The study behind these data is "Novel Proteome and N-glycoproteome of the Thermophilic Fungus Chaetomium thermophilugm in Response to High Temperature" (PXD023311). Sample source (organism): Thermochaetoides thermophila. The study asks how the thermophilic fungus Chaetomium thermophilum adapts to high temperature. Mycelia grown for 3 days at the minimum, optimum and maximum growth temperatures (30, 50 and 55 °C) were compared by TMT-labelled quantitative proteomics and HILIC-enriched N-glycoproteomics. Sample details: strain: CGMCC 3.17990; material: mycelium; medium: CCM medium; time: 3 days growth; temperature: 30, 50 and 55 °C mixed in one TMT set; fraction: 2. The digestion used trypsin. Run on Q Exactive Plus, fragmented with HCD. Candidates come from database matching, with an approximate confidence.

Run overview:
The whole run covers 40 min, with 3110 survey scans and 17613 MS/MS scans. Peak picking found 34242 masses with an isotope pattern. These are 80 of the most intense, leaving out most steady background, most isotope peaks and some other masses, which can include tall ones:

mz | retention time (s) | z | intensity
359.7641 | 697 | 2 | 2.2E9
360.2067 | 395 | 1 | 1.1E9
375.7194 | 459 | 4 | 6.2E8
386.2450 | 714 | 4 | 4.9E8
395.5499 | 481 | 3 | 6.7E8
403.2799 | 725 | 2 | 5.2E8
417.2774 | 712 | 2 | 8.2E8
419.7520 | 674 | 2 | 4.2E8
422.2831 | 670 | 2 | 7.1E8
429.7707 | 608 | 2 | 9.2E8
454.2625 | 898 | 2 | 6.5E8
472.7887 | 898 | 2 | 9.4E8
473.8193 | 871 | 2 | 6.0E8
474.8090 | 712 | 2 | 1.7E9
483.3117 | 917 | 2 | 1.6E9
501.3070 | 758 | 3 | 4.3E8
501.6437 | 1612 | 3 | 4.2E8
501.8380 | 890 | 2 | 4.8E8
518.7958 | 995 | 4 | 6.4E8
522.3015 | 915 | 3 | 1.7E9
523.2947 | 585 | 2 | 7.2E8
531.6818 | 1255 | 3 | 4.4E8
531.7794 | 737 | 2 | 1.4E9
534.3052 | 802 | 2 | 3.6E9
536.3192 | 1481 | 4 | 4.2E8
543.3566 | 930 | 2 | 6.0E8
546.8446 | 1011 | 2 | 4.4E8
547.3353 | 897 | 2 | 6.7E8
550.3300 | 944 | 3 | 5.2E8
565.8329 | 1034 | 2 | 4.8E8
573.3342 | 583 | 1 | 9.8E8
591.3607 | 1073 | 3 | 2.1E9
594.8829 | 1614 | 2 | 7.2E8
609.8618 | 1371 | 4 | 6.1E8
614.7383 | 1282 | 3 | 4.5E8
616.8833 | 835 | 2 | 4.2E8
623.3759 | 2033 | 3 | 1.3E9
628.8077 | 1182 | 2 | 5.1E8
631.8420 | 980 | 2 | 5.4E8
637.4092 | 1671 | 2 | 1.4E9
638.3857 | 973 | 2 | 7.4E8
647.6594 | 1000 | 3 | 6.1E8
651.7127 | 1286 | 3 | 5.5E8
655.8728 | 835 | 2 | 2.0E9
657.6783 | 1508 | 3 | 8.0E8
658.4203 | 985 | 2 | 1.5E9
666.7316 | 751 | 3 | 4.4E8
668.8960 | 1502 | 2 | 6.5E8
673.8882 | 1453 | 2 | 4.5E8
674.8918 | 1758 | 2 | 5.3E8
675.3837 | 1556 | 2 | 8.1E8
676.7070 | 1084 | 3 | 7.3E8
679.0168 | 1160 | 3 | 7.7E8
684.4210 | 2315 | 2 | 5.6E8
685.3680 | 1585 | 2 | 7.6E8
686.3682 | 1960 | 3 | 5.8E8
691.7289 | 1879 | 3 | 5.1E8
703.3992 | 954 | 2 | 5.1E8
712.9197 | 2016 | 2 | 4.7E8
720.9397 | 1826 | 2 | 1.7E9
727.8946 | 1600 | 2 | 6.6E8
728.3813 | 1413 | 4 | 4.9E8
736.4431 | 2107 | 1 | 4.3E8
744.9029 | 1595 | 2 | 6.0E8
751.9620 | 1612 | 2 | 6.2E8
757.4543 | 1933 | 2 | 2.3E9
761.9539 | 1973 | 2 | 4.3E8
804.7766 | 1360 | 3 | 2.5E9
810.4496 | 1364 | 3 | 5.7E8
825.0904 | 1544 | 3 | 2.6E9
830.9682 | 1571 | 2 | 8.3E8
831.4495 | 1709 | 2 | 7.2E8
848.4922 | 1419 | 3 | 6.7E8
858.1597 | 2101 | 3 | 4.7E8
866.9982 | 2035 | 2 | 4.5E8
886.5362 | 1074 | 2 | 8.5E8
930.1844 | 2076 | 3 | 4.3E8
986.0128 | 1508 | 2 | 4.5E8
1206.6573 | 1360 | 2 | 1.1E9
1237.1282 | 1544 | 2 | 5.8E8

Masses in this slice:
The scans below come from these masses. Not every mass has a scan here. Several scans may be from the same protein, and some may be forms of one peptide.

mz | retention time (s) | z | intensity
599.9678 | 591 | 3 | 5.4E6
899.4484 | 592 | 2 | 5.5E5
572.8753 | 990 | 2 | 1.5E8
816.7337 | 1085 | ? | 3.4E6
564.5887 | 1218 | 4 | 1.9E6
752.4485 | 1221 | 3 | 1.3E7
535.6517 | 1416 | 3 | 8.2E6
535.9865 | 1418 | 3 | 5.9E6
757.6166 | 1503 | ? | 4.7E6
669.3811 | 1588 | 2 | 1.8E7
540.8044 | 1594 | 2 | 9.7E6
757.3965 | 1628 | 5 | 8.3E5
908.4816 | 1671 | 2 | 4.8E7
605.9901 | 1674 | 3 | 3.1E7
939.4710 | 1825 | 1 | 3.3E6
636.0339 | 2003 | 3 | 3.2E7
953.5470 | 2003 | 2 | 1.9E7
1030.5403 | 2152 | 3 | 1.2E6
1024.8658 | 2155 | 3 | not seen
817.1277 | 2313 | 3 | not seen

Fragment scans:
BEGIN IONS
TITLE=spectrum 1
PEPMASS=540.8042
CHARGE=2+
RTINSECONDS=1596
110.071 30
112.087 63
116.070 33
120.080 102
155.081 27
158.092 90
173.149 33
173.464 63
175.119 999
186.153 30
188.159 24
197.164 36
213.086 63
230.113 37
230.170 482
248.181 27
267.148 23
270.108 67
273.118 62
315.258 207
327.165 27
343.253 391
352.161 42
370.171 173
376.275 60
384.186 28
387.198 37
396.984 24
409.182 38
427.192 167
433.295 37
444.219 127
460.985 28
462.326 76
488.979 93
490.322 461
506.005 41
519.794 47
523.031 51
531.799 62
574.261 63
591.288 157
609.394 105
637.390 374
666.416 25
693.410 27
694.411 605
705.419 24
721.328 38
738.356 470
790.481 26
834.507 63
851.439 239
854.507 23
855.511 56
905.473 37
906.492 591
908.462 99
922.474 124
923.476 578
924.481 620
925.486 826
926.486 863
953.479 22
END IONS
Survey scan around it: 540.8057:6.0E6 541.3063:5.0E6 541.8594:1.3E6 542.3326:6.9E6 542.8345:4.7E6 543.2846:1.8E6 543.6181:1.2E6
Rank 1: (tmt)-LFFGPDR
Confidence in the match: confident, 99%
Protein: Uncharacterized protein (CTHT_0007680, G0RYS0, Chaetomium thermophilum)
Fragment assignments: y1 175.119, b4 694.411, b6 906.492, whole tag 230.170, y6 738.356, b2 490.322, b1 343.253, b3 637.390, a1 315.258, y3-NH3 370.171, y4-NH3 427.192, y5 591.288, y4 444.219, a3 609.394, Imm-F 120.080, y1-NH3 158.092, a2 462.326, internal-GPD 270.108, Imm-R-NH3 112.087, y5-NH3 574.261, internal-PD 213.086, y2-NH3 273.118, precursor-H2O²⁺ 531.799, y6-NH3 721.328, y3 387.198, internal-GP 155.081, a4 666.416

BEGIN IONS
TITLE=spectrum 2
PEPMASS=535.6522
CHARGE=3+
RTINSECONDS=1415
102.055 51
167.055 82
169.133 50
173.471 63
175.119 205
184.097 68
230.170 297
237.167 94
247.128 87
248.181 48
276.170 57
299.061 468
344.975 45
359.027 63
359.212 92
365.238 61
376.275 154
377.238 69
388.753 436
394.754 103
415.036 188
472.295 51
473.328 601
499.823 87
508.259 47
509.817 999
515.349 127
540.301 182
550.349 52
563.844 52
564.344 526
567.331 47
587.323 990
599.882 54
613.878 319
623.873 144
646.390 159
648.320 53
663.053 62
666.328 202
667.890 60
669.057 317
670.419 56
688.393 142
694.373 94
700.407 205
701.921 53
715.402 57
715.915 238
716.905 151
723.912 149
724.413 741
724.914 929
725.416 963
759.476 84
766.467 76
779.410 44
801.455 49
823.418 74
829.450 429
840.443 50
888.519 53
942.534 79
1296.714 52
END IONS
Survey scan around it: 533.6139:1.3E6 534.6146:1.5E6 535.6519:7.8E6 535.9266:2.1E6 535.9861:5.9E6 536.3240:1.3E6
Rank 1: (tmt)-ELDIELMK(tmt)R
Confidence in the match: confident, 99%
Protein: Septin-type G domain-containing protein (CTHT_0011000, G0S0R8, Chaetomium thermophilum)
Fragment assignments: y6²⁺ 509.817, b3 587.323, y4²⁺ 388.753, b5 829.450, whole tag 230.170, b8²⁺ 715.915, y1 175.119, b4 700.407, y3-NH3 646.390, y8²⁺ 623.873, y2-NH3 515.349, b1 359.212, y4-NH3 759.476, b6 942.534, y5-NH3 888.519, b2 472.295, Imm-E 102.055, a5 801.455, y7²⁺ 567.331

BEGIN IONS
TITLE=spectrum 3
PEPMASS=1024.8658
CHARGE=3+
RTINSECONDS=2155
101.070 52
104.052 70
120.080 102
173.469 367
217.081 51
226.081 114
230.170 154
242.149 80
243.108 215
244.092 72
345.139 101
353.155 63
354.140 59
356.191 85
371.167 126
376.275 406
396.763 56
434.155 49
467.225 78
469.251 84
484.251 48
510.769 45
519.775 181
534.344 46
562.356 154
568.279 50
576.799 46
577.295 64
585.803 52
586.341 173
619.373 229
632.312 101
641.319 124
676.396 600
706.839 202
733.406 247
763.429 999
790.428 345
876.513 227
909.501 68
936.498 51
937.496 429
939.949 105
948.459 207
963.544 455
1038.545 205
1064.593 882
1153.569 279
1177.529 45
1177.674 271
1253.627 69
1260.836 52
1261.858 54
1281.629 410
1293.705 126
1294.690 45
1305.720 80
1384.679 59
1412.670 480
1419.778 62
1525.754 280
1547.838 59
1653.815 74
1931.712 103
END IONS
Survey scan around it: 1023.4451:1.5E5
Rank 1: (tmt)-LNEFGFTDQMIQNQITSLSGGWK(tmt)
Confidence in the match: confident, 99%
Protein: Elongation factor 3 (CTHT_0030910, G0S468, Chaetomium thermophilum)
Fragment assignments: y5 763.429, y8 1064.593, y4 676.396, b10 1412.670, y7 963.544, b6 937.496, b9 1281.629, y1 376.275, b5 790.428, b11 1525.754, b8 1153.569, y9 1177.674, b4 733.406, y3 619.373, y6 876.513, internal-QN 243.108, b7 1038.545, b3 586.341, whole tag 230.170, y2 562.356, internal-QNQ 371.167, internal-NE-H2O 226.081, Imm-F 120.080, internal-TDQ 345.139, internal-IQN 356.191, internal-IQ 242.149, b12 1653.815, internal-NE 244.092, Imm-M 104.052, a9 1253.627, a6 909.501, y11 1419.778, a10 1384.679, y12 1547.838, Imm-Q 101.070, internal-TD 217.081, internal-IQNQ 484.251

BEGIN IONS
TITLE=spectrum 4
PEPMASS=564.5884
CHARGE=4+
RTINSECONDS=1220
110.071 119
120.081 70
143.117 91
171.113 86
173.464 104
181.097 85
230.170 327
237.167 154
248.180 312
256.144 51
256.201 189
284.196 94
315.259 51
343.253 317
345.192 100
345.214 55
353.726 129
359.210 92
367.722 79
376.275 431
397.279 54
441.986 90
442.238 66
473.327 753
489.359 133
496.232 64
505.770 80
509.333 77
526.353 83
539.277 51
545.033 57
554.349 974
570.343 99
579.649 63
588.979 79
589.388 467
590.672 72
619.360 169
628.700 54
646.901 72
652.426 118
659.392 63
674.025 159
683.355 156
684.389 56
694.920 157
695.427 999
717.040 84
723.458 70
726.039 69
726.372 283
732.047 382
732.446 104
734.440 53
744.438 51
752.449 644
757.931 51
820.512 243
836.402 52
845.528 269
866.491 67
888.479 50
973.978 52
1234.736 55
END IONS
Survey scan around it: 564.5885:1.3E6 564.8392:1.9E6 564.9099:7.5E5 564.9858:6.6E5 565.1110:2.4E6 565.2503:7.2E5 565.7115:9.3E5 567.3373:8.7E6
Rank 1: (tmt)-IPNPTNPDK(tmt)PAYLK(tmt)
Confidence in the match: confident, 99%
Protein: Mitochondrial GTPase 2-like protein (CTHT_0030040, G0S8I8, Chaetomium thermophilum)
Fragment assignments: y8²⁺ 695.427, b3 554.349, b5 752.449, y6²⁺ 589.388, y1 376.275, whole tag 230.170, b1 343.253, y5 820.512, y2 489.359, y3 652.426, internal-PDK(tmt) 570.343, a3 526.353, y7²⁺ 646.901, y4 723.458, b6 866.491, internal-NPDK(tmt) 684.389, b5-H2O 734.440, a1 315.259

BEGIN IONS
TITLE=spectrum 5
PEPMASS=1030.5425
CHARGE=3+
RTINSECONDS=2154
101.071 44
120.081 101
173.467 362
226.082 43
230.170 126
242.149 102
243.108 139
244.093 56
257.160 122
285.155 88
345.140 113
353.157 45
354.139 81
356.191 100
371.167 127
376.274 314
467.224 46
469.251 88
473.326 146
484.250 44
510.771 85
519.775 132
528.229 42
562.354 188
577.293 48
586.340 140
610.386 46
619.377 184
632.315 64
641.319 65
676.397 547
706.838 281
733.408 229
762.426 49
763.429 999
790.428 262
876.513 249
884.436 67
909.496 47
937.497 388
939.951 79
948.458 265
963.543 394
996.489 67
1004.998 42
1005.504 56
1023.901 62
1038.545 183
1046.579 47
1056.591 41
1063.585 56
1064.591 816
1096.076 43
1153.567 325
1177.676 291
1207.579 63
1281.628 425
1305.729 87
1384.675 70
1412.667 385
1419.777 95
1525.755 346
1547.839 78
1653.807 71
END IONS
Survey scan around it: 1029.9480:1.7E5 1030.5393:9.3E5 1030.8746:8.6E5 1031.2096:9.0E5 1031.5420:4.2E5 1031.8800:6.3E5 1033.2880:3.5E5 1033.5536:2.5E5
Rank 1: (tmt)-LNEFGFTDQM(ox)IQNQITSLSGGWK(tmt) with an M+1 precursor
Confidence in the match: probable, 90%
Protein: Elongation factor 3 (CTHT_0030910, G0S468, Chaetomium thermophilum)
Fragment assignments: y5 763.429, y8 1064.591, y4 676.397, b9 1281.628, y7 963.543, b6 937.497, b8 1153.567, y1 376.274, y9 1177.676, b5 790.428, y6 876.513, b4 733.408, y2 562.354, y3 619.377, b7 1038.545, b3 586.340, internal-QN 243.108, internal-QNQ 371.167, whole tag 230.170, internal-TDQ 345.140, internal-IQ 242.149, Imm-F 120.081, internal-IQN 356.191, y11 1419.777, y10 1305.729, y12 1547.839, internal-NE 244.093, a6 909.496, y8-H2O 1046.579, Imm-Q 101.071, internal-IQNQ 484.250, internal-NE-H2O 226.082

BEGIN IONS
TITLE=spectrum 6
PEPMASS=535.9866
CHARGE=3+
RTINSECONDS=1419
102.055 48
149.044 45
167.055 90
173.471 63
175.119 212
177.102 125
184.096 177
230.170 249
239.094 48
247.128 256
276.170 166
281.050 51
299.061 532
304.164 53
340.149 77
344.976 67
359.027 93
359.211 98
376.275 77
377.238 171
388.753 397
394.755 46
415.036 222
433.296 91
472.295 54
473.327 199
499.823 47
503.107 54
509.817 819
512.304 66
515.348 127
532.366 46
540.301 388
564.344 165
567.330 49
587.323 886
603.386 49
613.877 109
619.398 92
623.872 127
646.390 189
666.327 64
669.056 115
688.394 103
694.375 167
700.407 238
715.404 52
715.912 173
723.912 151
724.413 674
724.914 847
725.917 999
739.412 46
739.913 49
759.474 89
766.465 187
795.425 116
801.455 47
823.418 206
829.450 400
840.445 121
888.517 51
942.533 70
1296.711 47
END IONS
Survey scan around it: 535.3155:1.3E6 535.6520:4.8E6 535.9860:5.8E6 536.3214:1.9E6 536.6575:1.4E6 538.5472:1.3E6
Rank 1: (tmt)-ELDIELMK(tmt)R with an M+1 precursor
Confidence in the match: confident, 99%
Protein: Septin-type G domain-containing protein (CTHT_0011000, G0S0R8, Chaetomium thermophilum)
Fragment assignments: b3 587.323, y6²⁺ 509.817, b5 829.450, y4²⁺ 388.753, whole tag 230.170, b4 700.407, y1 175.119, y3-NH3 646.390, b8²⁺ 715.912, y2-NH3 515.348, y8²⁺ 623.872, b1 359.211, y4-NH3 759.474, b6 942.533, b2 472.295, y5-NH3 888.517, y7²⁺ 567.330, Imm-E 102.055, a5 801.455

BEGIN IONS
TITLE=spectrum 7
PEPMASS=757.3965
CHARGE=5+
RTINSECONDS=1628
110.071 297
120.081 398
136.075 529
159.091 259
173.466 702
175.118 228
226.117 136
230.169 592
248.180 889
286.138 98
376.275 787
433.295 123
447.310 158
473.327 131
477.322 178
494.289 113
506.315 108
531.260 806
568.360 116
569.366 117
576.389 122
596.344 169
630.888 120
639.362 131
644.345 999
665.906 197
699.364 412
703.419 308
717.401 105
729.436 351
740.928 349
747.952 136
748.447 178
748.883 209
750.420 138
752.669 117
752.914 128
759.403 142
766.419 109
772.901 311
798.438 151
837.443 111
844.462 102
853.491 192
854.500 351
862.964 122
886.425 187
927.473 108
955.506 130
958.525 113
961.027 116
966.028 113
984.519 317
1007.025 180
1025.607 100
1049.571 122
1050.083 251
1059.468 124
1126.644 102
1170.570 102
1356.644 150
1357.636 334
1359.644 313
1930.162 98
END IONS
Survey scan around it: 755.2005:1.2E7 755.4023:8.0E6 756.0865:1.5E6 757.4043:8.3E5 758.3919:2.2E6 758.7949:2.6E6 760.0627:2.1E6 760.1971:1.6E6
Rank 1: no peptide assigned

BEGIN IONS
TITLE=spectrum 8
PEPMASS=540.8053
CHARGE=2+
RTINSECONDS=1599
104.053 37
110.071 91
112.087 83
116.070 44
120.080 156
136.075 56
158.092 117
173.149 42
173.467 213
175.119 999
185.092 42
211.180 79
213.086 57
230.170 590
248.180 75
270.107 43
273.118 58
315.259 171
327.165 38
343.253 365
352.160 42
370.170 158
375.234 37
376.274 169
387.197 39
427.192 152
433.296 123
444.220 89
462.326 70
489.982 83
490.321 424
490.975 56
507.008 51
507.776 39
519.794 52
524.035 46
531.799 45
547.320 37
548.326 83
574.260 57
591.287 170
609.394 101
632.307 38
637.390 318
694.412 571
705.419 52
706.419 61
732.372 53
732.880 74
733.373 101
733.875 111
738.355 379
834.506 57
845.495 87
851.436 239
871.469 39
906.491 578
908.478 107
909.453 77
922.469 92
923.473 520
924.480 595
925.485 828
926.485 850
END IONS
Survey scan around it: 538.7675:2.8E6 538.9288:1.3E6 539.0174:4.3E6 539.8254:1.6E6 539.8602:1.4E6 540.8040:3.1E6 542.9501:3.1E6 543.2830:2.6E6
Same precursor as scan 1 and at about the same time. Recurring here: scan 1's b3, b4, b6, y1, y3, y4, y5 and y6.
Rank 1: (tmt)-LFFGPDR
Confidence in the match: confident, 98%
Protein: Uncharacterized protein (CTHT_0007680, G0RYS0, Chaetomium thermophilum)
Fragment assignments: y1 175.119, whole tag 230.170, b6 906.491, b4 694.412, b2 490.321, y6 738.355, b1 343.253, b3 637.390, a1 315.259, y5 591.287, y3-NH3 370.170, Imm-F 120.080, y4-NH3 427.192, y1-NH3 158.092, a3 609.394, y4 444.220, Imm-R-NH3 112.087, a2 462.326, y2-NH3 273.118, internal-PD 213.086, y5-NH3 574.260, precursor-H2O²⁺ 531.799, internal-GPD 270.107, internal-PD-CO 185.092, y3 387.197

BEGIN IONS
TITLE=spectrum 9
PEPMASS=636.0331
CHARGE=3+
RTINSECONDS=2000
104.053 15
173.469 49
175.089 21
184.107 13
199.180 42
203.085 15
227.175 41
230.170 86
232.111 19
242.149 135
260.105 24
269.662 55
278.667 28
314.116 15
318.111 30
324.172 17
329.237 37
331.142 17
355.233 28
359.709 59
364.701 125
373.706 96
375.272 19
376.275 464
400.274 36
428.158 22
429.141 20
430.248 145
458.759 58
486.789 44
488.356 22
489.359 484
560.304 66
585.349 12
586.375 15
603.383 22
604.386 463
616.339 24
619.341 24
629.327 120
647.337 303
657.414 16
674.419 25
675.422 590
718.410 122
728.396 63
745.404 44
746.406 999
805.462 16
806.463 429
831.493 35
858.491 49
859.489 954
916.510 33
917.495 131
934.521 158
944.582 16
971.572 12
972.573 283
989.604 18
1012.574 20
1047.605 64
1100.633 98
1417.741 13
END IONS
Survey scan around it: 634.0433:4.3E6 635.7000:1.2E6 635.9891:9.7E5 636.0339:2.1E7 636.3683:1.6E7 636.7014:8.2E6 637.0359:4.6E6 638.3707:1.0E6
Rank 1: (tmt)-VAC(cam)SVLLQMADIK(tmt)
Confidence in the match: confident, 99%
Protein: Nucleoporin NIC96 (NIC96, G0S024, Chaetomium thermophilum)
Fragment assignments: b5 746.406, b6 859.489, y4 675.422, y2 489.359, y1 376.275, y3 604.386, y5 806.463, b4 647.337, b7 972.573, y6 934.521, internal-LQ 242.149, y6-NH3 917.495, a5 718.410, b4-H2O 629.327, b8 1100.633, whole tag 230.170, b3 560.304, y7 1047.605, b5-H2O 728.396, y6-H2O²⁺ 458.759, y11-NH3²⁺ 745.404, internal-LL-CO 199.180, internal-LL 227.175, b1 329.237, b2 400.274, a6 831.493, y6-H2O 916.510, internal-MAD 318.111, internal-LLQ 355.233, internal-QM 260.105, a4 619.341, internal-MA-CO 175.089, internal-QM-CO 232.111, internal-QMA 331.142, a7 944.582, y4-H2O 657.414, y3-H2O 586.375, internal-MA 203.085, Imm-M 104.053, b11 1417.741

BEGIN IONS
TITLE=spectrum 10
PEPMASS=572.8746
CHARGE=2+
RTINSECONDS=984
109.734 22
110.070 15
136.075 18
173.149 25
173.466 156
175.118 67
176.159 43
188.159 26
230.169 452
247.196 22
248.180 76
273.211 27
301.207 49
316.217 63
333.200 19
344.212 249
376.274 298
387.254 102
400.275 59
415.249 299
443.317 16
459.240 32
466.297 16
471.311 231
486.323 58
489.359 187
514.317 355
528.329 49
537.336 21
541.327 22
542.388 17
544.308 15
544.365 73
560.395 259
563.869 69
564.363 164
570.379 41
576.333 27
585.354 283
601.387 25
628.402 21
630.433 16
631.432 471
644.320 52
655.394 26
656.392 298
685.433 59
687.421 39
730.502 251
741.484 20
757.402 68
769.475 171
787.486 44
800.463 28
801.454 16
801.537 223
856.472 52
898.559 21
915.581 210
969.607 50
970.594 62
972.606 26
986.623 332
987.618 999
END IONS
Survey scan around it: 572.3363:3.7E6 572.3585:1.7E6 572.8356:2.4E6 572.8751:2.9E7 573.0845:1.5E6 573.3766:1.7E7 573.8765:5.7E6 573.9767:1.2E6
Rank 1: (tmt)-NAVAALK(tmt)
Confidence in the match: confident, 99%
Protein: Mitochondrial GTPase 2-like protein (CTHT_0030040, G0S8I8, Chaetomium thermophilum)
Fragment assignments: y4 631.432, whole tag 230.169, b3 514.317, b2 415.249, y1 376.274, b5 656.392, b4 585.354, y3 560.395, y5 730.502, b1 344.212, y6 801.537, y2 489.359, b6 769.475, precursor-NH3²⁺ 564.363, a2 387.254, precursor-H2O²⁺ 563.869, y4²⁺ 316.217, a3 486.323, a6 741.484, y3-H2O 542.388

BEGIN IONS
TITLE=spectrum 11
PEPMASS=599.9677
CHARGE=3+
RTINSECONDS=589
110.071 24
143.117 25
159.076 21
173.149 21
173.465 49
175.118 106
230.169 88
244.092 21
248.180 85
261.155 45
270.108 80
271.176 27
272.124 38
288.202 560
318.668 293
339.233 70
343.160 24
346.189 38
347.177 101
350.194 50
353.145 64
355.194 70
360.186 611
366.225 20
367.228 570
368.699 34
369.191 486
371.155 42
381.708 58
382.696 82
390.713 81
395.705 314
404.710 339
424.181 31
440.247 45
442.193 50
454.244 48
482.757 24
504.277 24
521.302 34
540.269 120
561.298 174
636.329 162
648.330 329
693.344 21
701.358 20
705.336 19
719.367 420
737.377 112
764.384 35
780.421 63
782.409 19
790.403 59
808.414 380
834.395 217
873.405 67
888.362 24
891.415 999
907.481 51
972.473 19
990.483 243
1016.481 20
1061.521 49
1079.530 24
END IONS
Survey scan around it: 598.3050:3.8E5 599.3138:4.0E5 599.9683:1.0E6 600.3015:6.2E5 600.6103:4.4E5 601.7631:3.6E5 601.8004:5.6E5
Rank 1: (tmt)-HPGDTAVGDASGTDIR
Confidence in the match: confident, 99%
Protein: Uncharacterized protein (CTHT_0007680, G0RYS0, Chaetomium thermophilum)
Fragment assignments: y9 891.415, y7²⁺ 360.186, b1 367.228, y2 288.202, b5²⁺ 369.191, y7 719.367, b6 808.414, b6²⁺ 404.710, y6 648.330, b6-H2O²⁺ 395.705, b4²⁺ 318.668, y10 990.483, y8 834.395, y5 561.298, b4 636.329, b9²⁺ 540.269, b5 737.377, y1 175.118, whole tag 230.169, internal-PGD 270.108, a1 339.233, y9-H2O 873.405, a6 780.421, b6-H2O 790.403, b7 907.481, internal-PGDTA 442.193, y11 1061.521, b7²⁺ 454.244, b3²⁺ 261.155, internal-PGDT 371.155, internal-VGD 272.124, b3 521.302, y2-NH3 271.176, internal-AVGD 343.160, y4 504.277, Imm-H 110.071, b8²⁺ 482.757, b9 1079.530, internal-AS 159.076, internal-GDA 244.092, y7-H2O 701.358, y10-H2O 972.473

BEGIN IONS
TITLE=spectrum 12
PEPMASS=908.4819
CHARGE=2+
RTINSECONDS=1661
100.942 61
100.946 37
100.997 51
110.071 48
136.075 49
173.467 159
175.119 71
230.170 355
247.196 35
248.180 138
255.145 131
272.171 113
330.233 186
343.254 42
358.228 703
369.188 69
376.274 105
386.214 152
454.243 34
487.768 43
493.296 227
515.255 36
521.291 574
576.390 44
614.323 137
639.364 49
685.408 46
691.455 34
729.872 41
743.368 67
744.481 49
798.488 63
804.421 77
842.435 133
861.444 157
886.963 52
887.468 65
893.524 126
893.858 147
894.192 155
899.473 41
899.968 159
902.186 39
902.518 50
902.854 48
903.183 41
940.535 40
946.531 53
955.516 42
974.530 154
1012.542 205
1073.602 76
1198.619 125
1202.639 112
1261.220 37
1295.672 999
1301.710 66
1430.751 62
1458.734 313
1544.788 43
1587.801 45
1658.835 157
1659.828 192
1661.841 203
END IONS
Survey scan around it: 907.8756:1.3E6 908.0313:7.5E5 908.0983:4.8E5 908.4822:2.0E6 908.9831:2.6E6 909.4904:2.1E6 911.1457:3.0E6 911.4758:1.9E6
Rank 1: (tmt)-QYPWGIVEVENPR
Confidence in the match: confident, 99%
Protein: Septin-type G domain-containing protein (CTHT_0011000, G0S0R8, Chaetomium thermophilum)
Fragment assignments: y11 1295.672, b1 358.228, b2 521.291, whole tag 230.170, y12 1458.734, a2 493.296, y9 1012.542, a1 330.233, precursor-NH3²⁺ 899.968, b5 861.444, b6 974.530, y3 386.214, y5 614.323, y7 842.435, y2-NH3 255.145, y10 1198.619, y2 272.171, b8 1202.639, b4 804.421, b7 1073.602, y1 175.119, y3-NH3 369.188, y6 743.368, b9 1301.710, b10 1430.751, a6 946.531, Imm-Y 136.075, b11 1544.788, y8 955.516, y12²⁺ 729.872, precursor-H2O²⁺ 899.473, y4 515.255, internal-PWGI 454.243

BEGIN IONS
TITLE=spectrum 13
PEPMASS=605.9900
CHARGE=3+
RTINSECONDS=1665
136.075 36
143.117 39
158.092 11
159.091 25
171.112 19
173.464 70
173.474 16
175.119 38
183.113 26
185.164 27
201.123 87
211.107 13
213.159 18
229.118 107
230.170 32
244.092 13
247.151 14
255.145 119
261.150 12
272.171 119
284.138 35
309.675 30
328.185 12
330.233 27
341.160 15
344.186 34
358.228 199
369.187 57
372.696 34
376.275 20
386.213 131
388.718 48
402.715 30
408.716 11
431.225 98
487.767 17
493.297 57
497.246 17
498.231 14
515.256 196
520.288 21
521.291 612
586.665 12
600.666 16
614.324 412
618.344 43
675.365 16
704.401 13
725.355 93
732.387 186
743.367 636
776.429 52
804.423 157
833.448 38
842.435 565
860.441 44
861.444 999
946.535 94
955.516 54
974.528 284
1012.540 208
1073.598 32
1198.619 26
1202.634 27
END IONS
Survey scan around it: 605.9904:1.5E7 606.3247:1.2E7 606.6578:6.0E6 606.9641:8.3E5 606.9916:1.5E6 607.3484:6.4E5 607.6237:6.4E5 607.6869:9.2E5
Same neutral mass as scan 12, at another charge and at about the same time. Shared peaks include scan 12's y3, y4, y5, y6, y7, y8, y9 and y10.
Rank 1: (tmt)-QYPWGIVEVENPR
Confidence in the match: confident, 99%
Protein: Septin-type G domain-containing protein (CTHT_0011000, G0S0R8, Chaetomium thermophilum)
Fragment assignments: b5 861.444, y6 743.367, b2 521.291, y7 842.435, y5 614.324, b6 974.528, y9 1012.540, b1 358.228, y4 515.256, b4 804.423, y3 386.213, y2-NH3 255.145, y2 272.171, internal-VE 229.118, a6 946.535, y6-H2O 725.355, internal-VE-CO 201.123, a2 493.297, y3-NH3 369.187, y8 955.516, a4 776.429, b3 618.344, internal-GI-CO 143.117, y1 175.119, a5 833.448, Imm-Y 136.075, internal-PW 284.138, b7 1073.598, whole tag 230.170, b8 1202.634, internal-IV-CO 185.164, a1 330.233, y10 1198.619, Imm-W 159.091, internal-GI 171.112, internal-IV 213.159, y4-H2O 497.246, internal-PWG 341.160, y4-NH3 498.231, internal-EN 244.092, internal-VE-H2O 211.107, internal-VEV 328.185, y1-NH3 158.092

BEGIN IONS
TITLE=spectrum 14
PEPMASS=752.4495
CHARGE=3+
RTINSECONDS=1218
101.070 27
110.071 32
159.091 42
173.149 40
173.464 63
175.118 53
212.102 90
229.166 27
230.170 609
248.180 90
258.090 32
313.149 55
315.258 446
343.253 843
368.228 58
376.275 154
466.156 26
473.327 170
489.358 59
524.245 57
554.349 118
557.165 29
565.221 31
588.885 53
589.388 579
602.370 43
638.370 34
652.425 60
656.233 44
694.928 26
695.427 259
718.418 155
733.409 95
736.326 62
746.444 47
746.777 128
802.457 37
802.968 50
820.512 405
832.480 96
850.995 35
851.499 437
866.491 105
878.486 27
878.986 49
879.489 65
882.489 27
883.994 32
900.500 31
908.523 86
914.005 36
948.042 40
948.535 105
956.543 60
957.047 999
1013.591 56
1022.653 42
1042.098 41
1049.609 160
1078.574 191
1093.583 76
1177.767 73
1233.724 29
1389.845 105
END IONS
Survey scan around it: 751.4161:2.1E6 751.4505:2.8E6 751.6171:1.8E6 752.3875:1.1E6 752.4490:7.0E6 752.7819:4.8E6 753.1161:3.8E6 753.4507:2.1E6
Same neutral mass as scan 4, at another charge and at about the same time. The peaks in common include that scan's b3, b6, y1, y2, y3, y5, y6²⁺ and y8²⁺.
Rank 1: (tmt)-IPNPTNPDK(tmt)PAYLK(tmt)
Confidence in the match: confident, 99%
Protein: Mitochondrial GTPase 2-like protein (CTHT_0030040, G0S8I8, Chaetomium thermophilum)
Fragment assignments: y13²⁺ 957.047, b1 343.253, whole tag 230.170, y6²⁺ 589.388, a1 315.258, y11²⁺ 851.499, y5 820.512, y8²⁺ 695.427, b8 1078.574, b9²⁺ 718.418, y1 376.275, precursor-NH3³⁺ 746.777, b3 554.349, y8 1389.845, y13-NH3²⁺ 948.535, b6 866.491, internal-PN 212.102, y12²⁺ 908.523, y6 1177.767, y3 652.425, y2 489.358, internal-PNPTN 524.245, internal-NPT 313.149, y10²⁺ 802.968, precursor-H2O³⁺ 746.444, y13-H2O²⁺ 948.042, b11²⁺ 802.457, y13³⁺ 638.370, b12²⁺ 883.994, internal-PTNPDK(tmt) 882.489

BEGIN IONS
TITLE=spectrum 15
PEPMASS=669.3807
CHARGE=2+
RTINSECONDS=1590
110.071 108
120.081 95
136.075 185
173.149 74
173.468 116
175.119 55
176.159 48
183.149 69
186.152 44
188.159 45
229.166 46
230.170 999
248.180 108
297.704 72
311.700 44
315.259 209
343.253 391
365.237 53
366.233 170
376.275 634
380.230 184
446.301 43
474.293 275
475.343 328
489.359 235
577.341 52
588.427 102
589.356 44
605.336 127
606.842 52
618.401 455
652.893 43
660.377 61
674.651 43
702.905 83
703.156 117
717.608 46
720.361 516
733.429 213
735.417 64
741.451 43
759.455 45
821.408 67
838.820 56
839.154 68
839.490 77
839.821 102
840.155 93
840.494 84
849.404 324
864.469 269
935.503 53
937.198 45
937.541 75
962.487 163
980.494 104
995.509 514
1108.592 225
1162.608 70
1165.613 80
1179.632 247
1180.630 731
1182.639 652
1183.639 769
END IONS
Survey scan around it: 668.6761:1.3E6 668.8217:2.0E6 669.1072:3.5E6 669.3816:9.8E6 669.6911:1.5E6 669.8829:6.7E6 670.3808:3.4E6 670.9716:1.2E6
Rank 1: (tmt)-LMMDELK(tmt)
Confidence in the match: confident, 99%
Protein: Nucleoporin NIC96 (NIC96, G0S024, Chaetomium thermophilum)
Fragment assignments: whole tag 230.170, y1 376.275, b4 720.361, y6 995.509, y3 618.401, b1 343.253, b5 849.404, b2 474.293, y5 864.469, y2 489.359, y4 733.429, a1 315.259, b6 962.487, b3 605.336, a5 821.408, precursor-H2O²⁺ 660.377, a3 577.341, a2 446.301

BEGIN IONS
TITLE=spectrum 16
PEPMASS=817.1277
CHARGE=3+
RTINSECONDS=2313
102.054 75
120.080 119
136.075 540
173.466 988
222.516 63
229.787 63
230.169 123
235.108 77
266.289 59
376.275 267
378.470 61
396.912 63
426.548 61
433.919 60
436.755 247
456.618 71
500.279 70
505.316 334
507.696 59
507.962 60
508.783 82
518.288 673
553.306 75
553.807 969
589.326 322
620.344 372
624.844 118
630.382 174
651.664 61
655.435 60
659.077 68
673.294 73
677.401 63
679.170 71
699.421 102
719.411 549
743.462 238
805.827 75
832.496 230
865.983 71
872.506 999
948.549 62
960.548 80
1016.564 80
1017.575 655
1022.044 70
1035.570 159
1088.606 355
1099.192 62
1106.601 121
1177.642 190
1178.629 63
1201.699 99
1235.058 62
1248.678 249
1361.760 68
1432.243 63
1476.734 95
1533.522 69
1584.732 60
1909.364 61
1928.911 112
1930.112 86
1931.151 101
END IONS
Rank 1: (tmt)-FGPVLEYAAAIAGQLVDEK(tmt)
Confidence in the match: confident, 99%
Protein: Elongation factor 3 (CTHT_0030910, G0S468, Chaetomium thermophilum)
Fragment assignments: b6 872.506, y7 1017.575, y4 719.411, Imm-Y 136.075, y3 620.344, y8 1088.606, y2 505.316, y1 376.275, b10 1248.678, b5 743.462, y5 832.496, b9 1177.642, b4 630.382, b7 1035.570, whole tag 230.169, b8 1106.601, Imm-F 120.080, y9 1201.699, y6 960.548, internal-YA 235.108, Imm-E 102.054, b11 1361.760

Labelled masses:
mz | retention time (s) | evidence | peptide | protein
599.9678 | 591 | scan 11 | (tmt)-HPGDTAVGDASGTDIR | Uncharacterized protein (G0RYS0)
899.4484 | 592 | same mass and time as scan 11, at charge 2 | (tmt)-HPGDTAVGDASGTDIR | Uncharacterized protein (G0RYS0)
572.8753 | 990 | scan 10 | (tmt)-NAVAALK(tmt) | Mitochondrial GTPase 2-like protein (G0S8I8)
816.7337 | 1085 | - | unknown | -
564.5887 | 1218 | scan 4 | (tmt)-IPNPTNPDK(tmt)PAYLK(tmt) | Mitochondrial GTPase 2-like protein (G0S8I8)
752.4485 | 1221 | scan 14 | (tmt)-IPNPTNPDK(tmt)PAYLK(tmt) | Mitochondrial GTPase 2-like protein (G0S8I8)
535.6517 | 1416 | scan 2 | (tmt)-ELDIELMK(tmt)R | Septin-type G domain-containing protein (G0S0R8)
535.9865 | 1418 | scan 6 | (tmt)-ELDIELMK(tmt)R with an M+1 precursor | Septin-type G domain-containing protein (G0S0R8)
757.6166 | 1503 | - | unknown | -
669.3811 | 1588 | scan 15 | (tmt)-LMMDELK(tmt) | NIC96
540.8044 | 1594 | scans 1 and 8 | (tmt)-LFFGPDR | Uncharacterized protein (G0RYS0)
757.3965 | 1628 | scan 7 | unknown | -
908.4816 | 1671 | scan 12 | (tmt)-QYPWGIVEVENPR | Septin-type G domain-containing protein (G0S0R8)
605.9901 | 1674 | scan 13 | (tmt)-QYPWGIVEVENPR | Septin-type G domain-containing protein (G0S0R8)
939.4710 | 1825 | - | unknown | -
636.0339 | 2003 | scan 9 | (tmt)-VAC(cam)SVLLQMADIK(tmt) | NIC96
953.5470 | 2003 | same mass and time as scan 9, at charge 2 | (tmt)-VAC(cam)SVLLQMADIK(tmt) | NIC96
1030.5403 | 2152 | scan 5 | (tmt)-LNEFGFTDQM(ox)IQNQITSLSGGWK(tmt) with an M+1 precursor | Elongation factor 3 (G0S468)
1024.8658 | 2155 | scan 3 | (tmt)-LNEFGFTDQMIQNQITSLSGGWK(tmt) | Elongation factor 3 (G0S468)
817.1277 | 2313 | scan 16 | (tmt)-FGPVLEYAAAIAGQLVDEK(tmt) | Elongation factor 3 (G0S468)

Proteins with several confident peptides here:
- Scans 1, 8 and 11: 2 peptides of Uncharacterized protein (CTHT_0007680, G0RYS0, Chaetomium thermophilum). These scans cover residues 362-368 and 762-777 of its 1129 residues.
- Scans 2, 6, 12 and 13: 2 peptides of Septin-type G domain-containing protein (CTHT_0011000, G0S0R8, Chaetomium thermophilum). These scans cover residues 148-156 and 243-255 of its 397 residues.
- Scans 3, 5 and 16: 2 peptides of Elongation factor 3 (CTHT_0030910, G0S468, Chaetomium thermophilum). These scans cover residues 372-390 and 546-568 of its 1062 residues.
- Scans 4, 10 and 14: 2 peptides of Mitochondrial GTPase 2-like protein (CTHT_0030040, G0S8I8, Chaetomium thermophilum). These scans cover residues 438-444 and 836-849 of its 1423 residues.
- Scans 9 and 15: 2 peptides of Nucleoporin NIC96 (NIC96, G0S024, Chaetomium thermophilum). These scans cover residues 981-993 and 1075-1081 of its 1112 residues.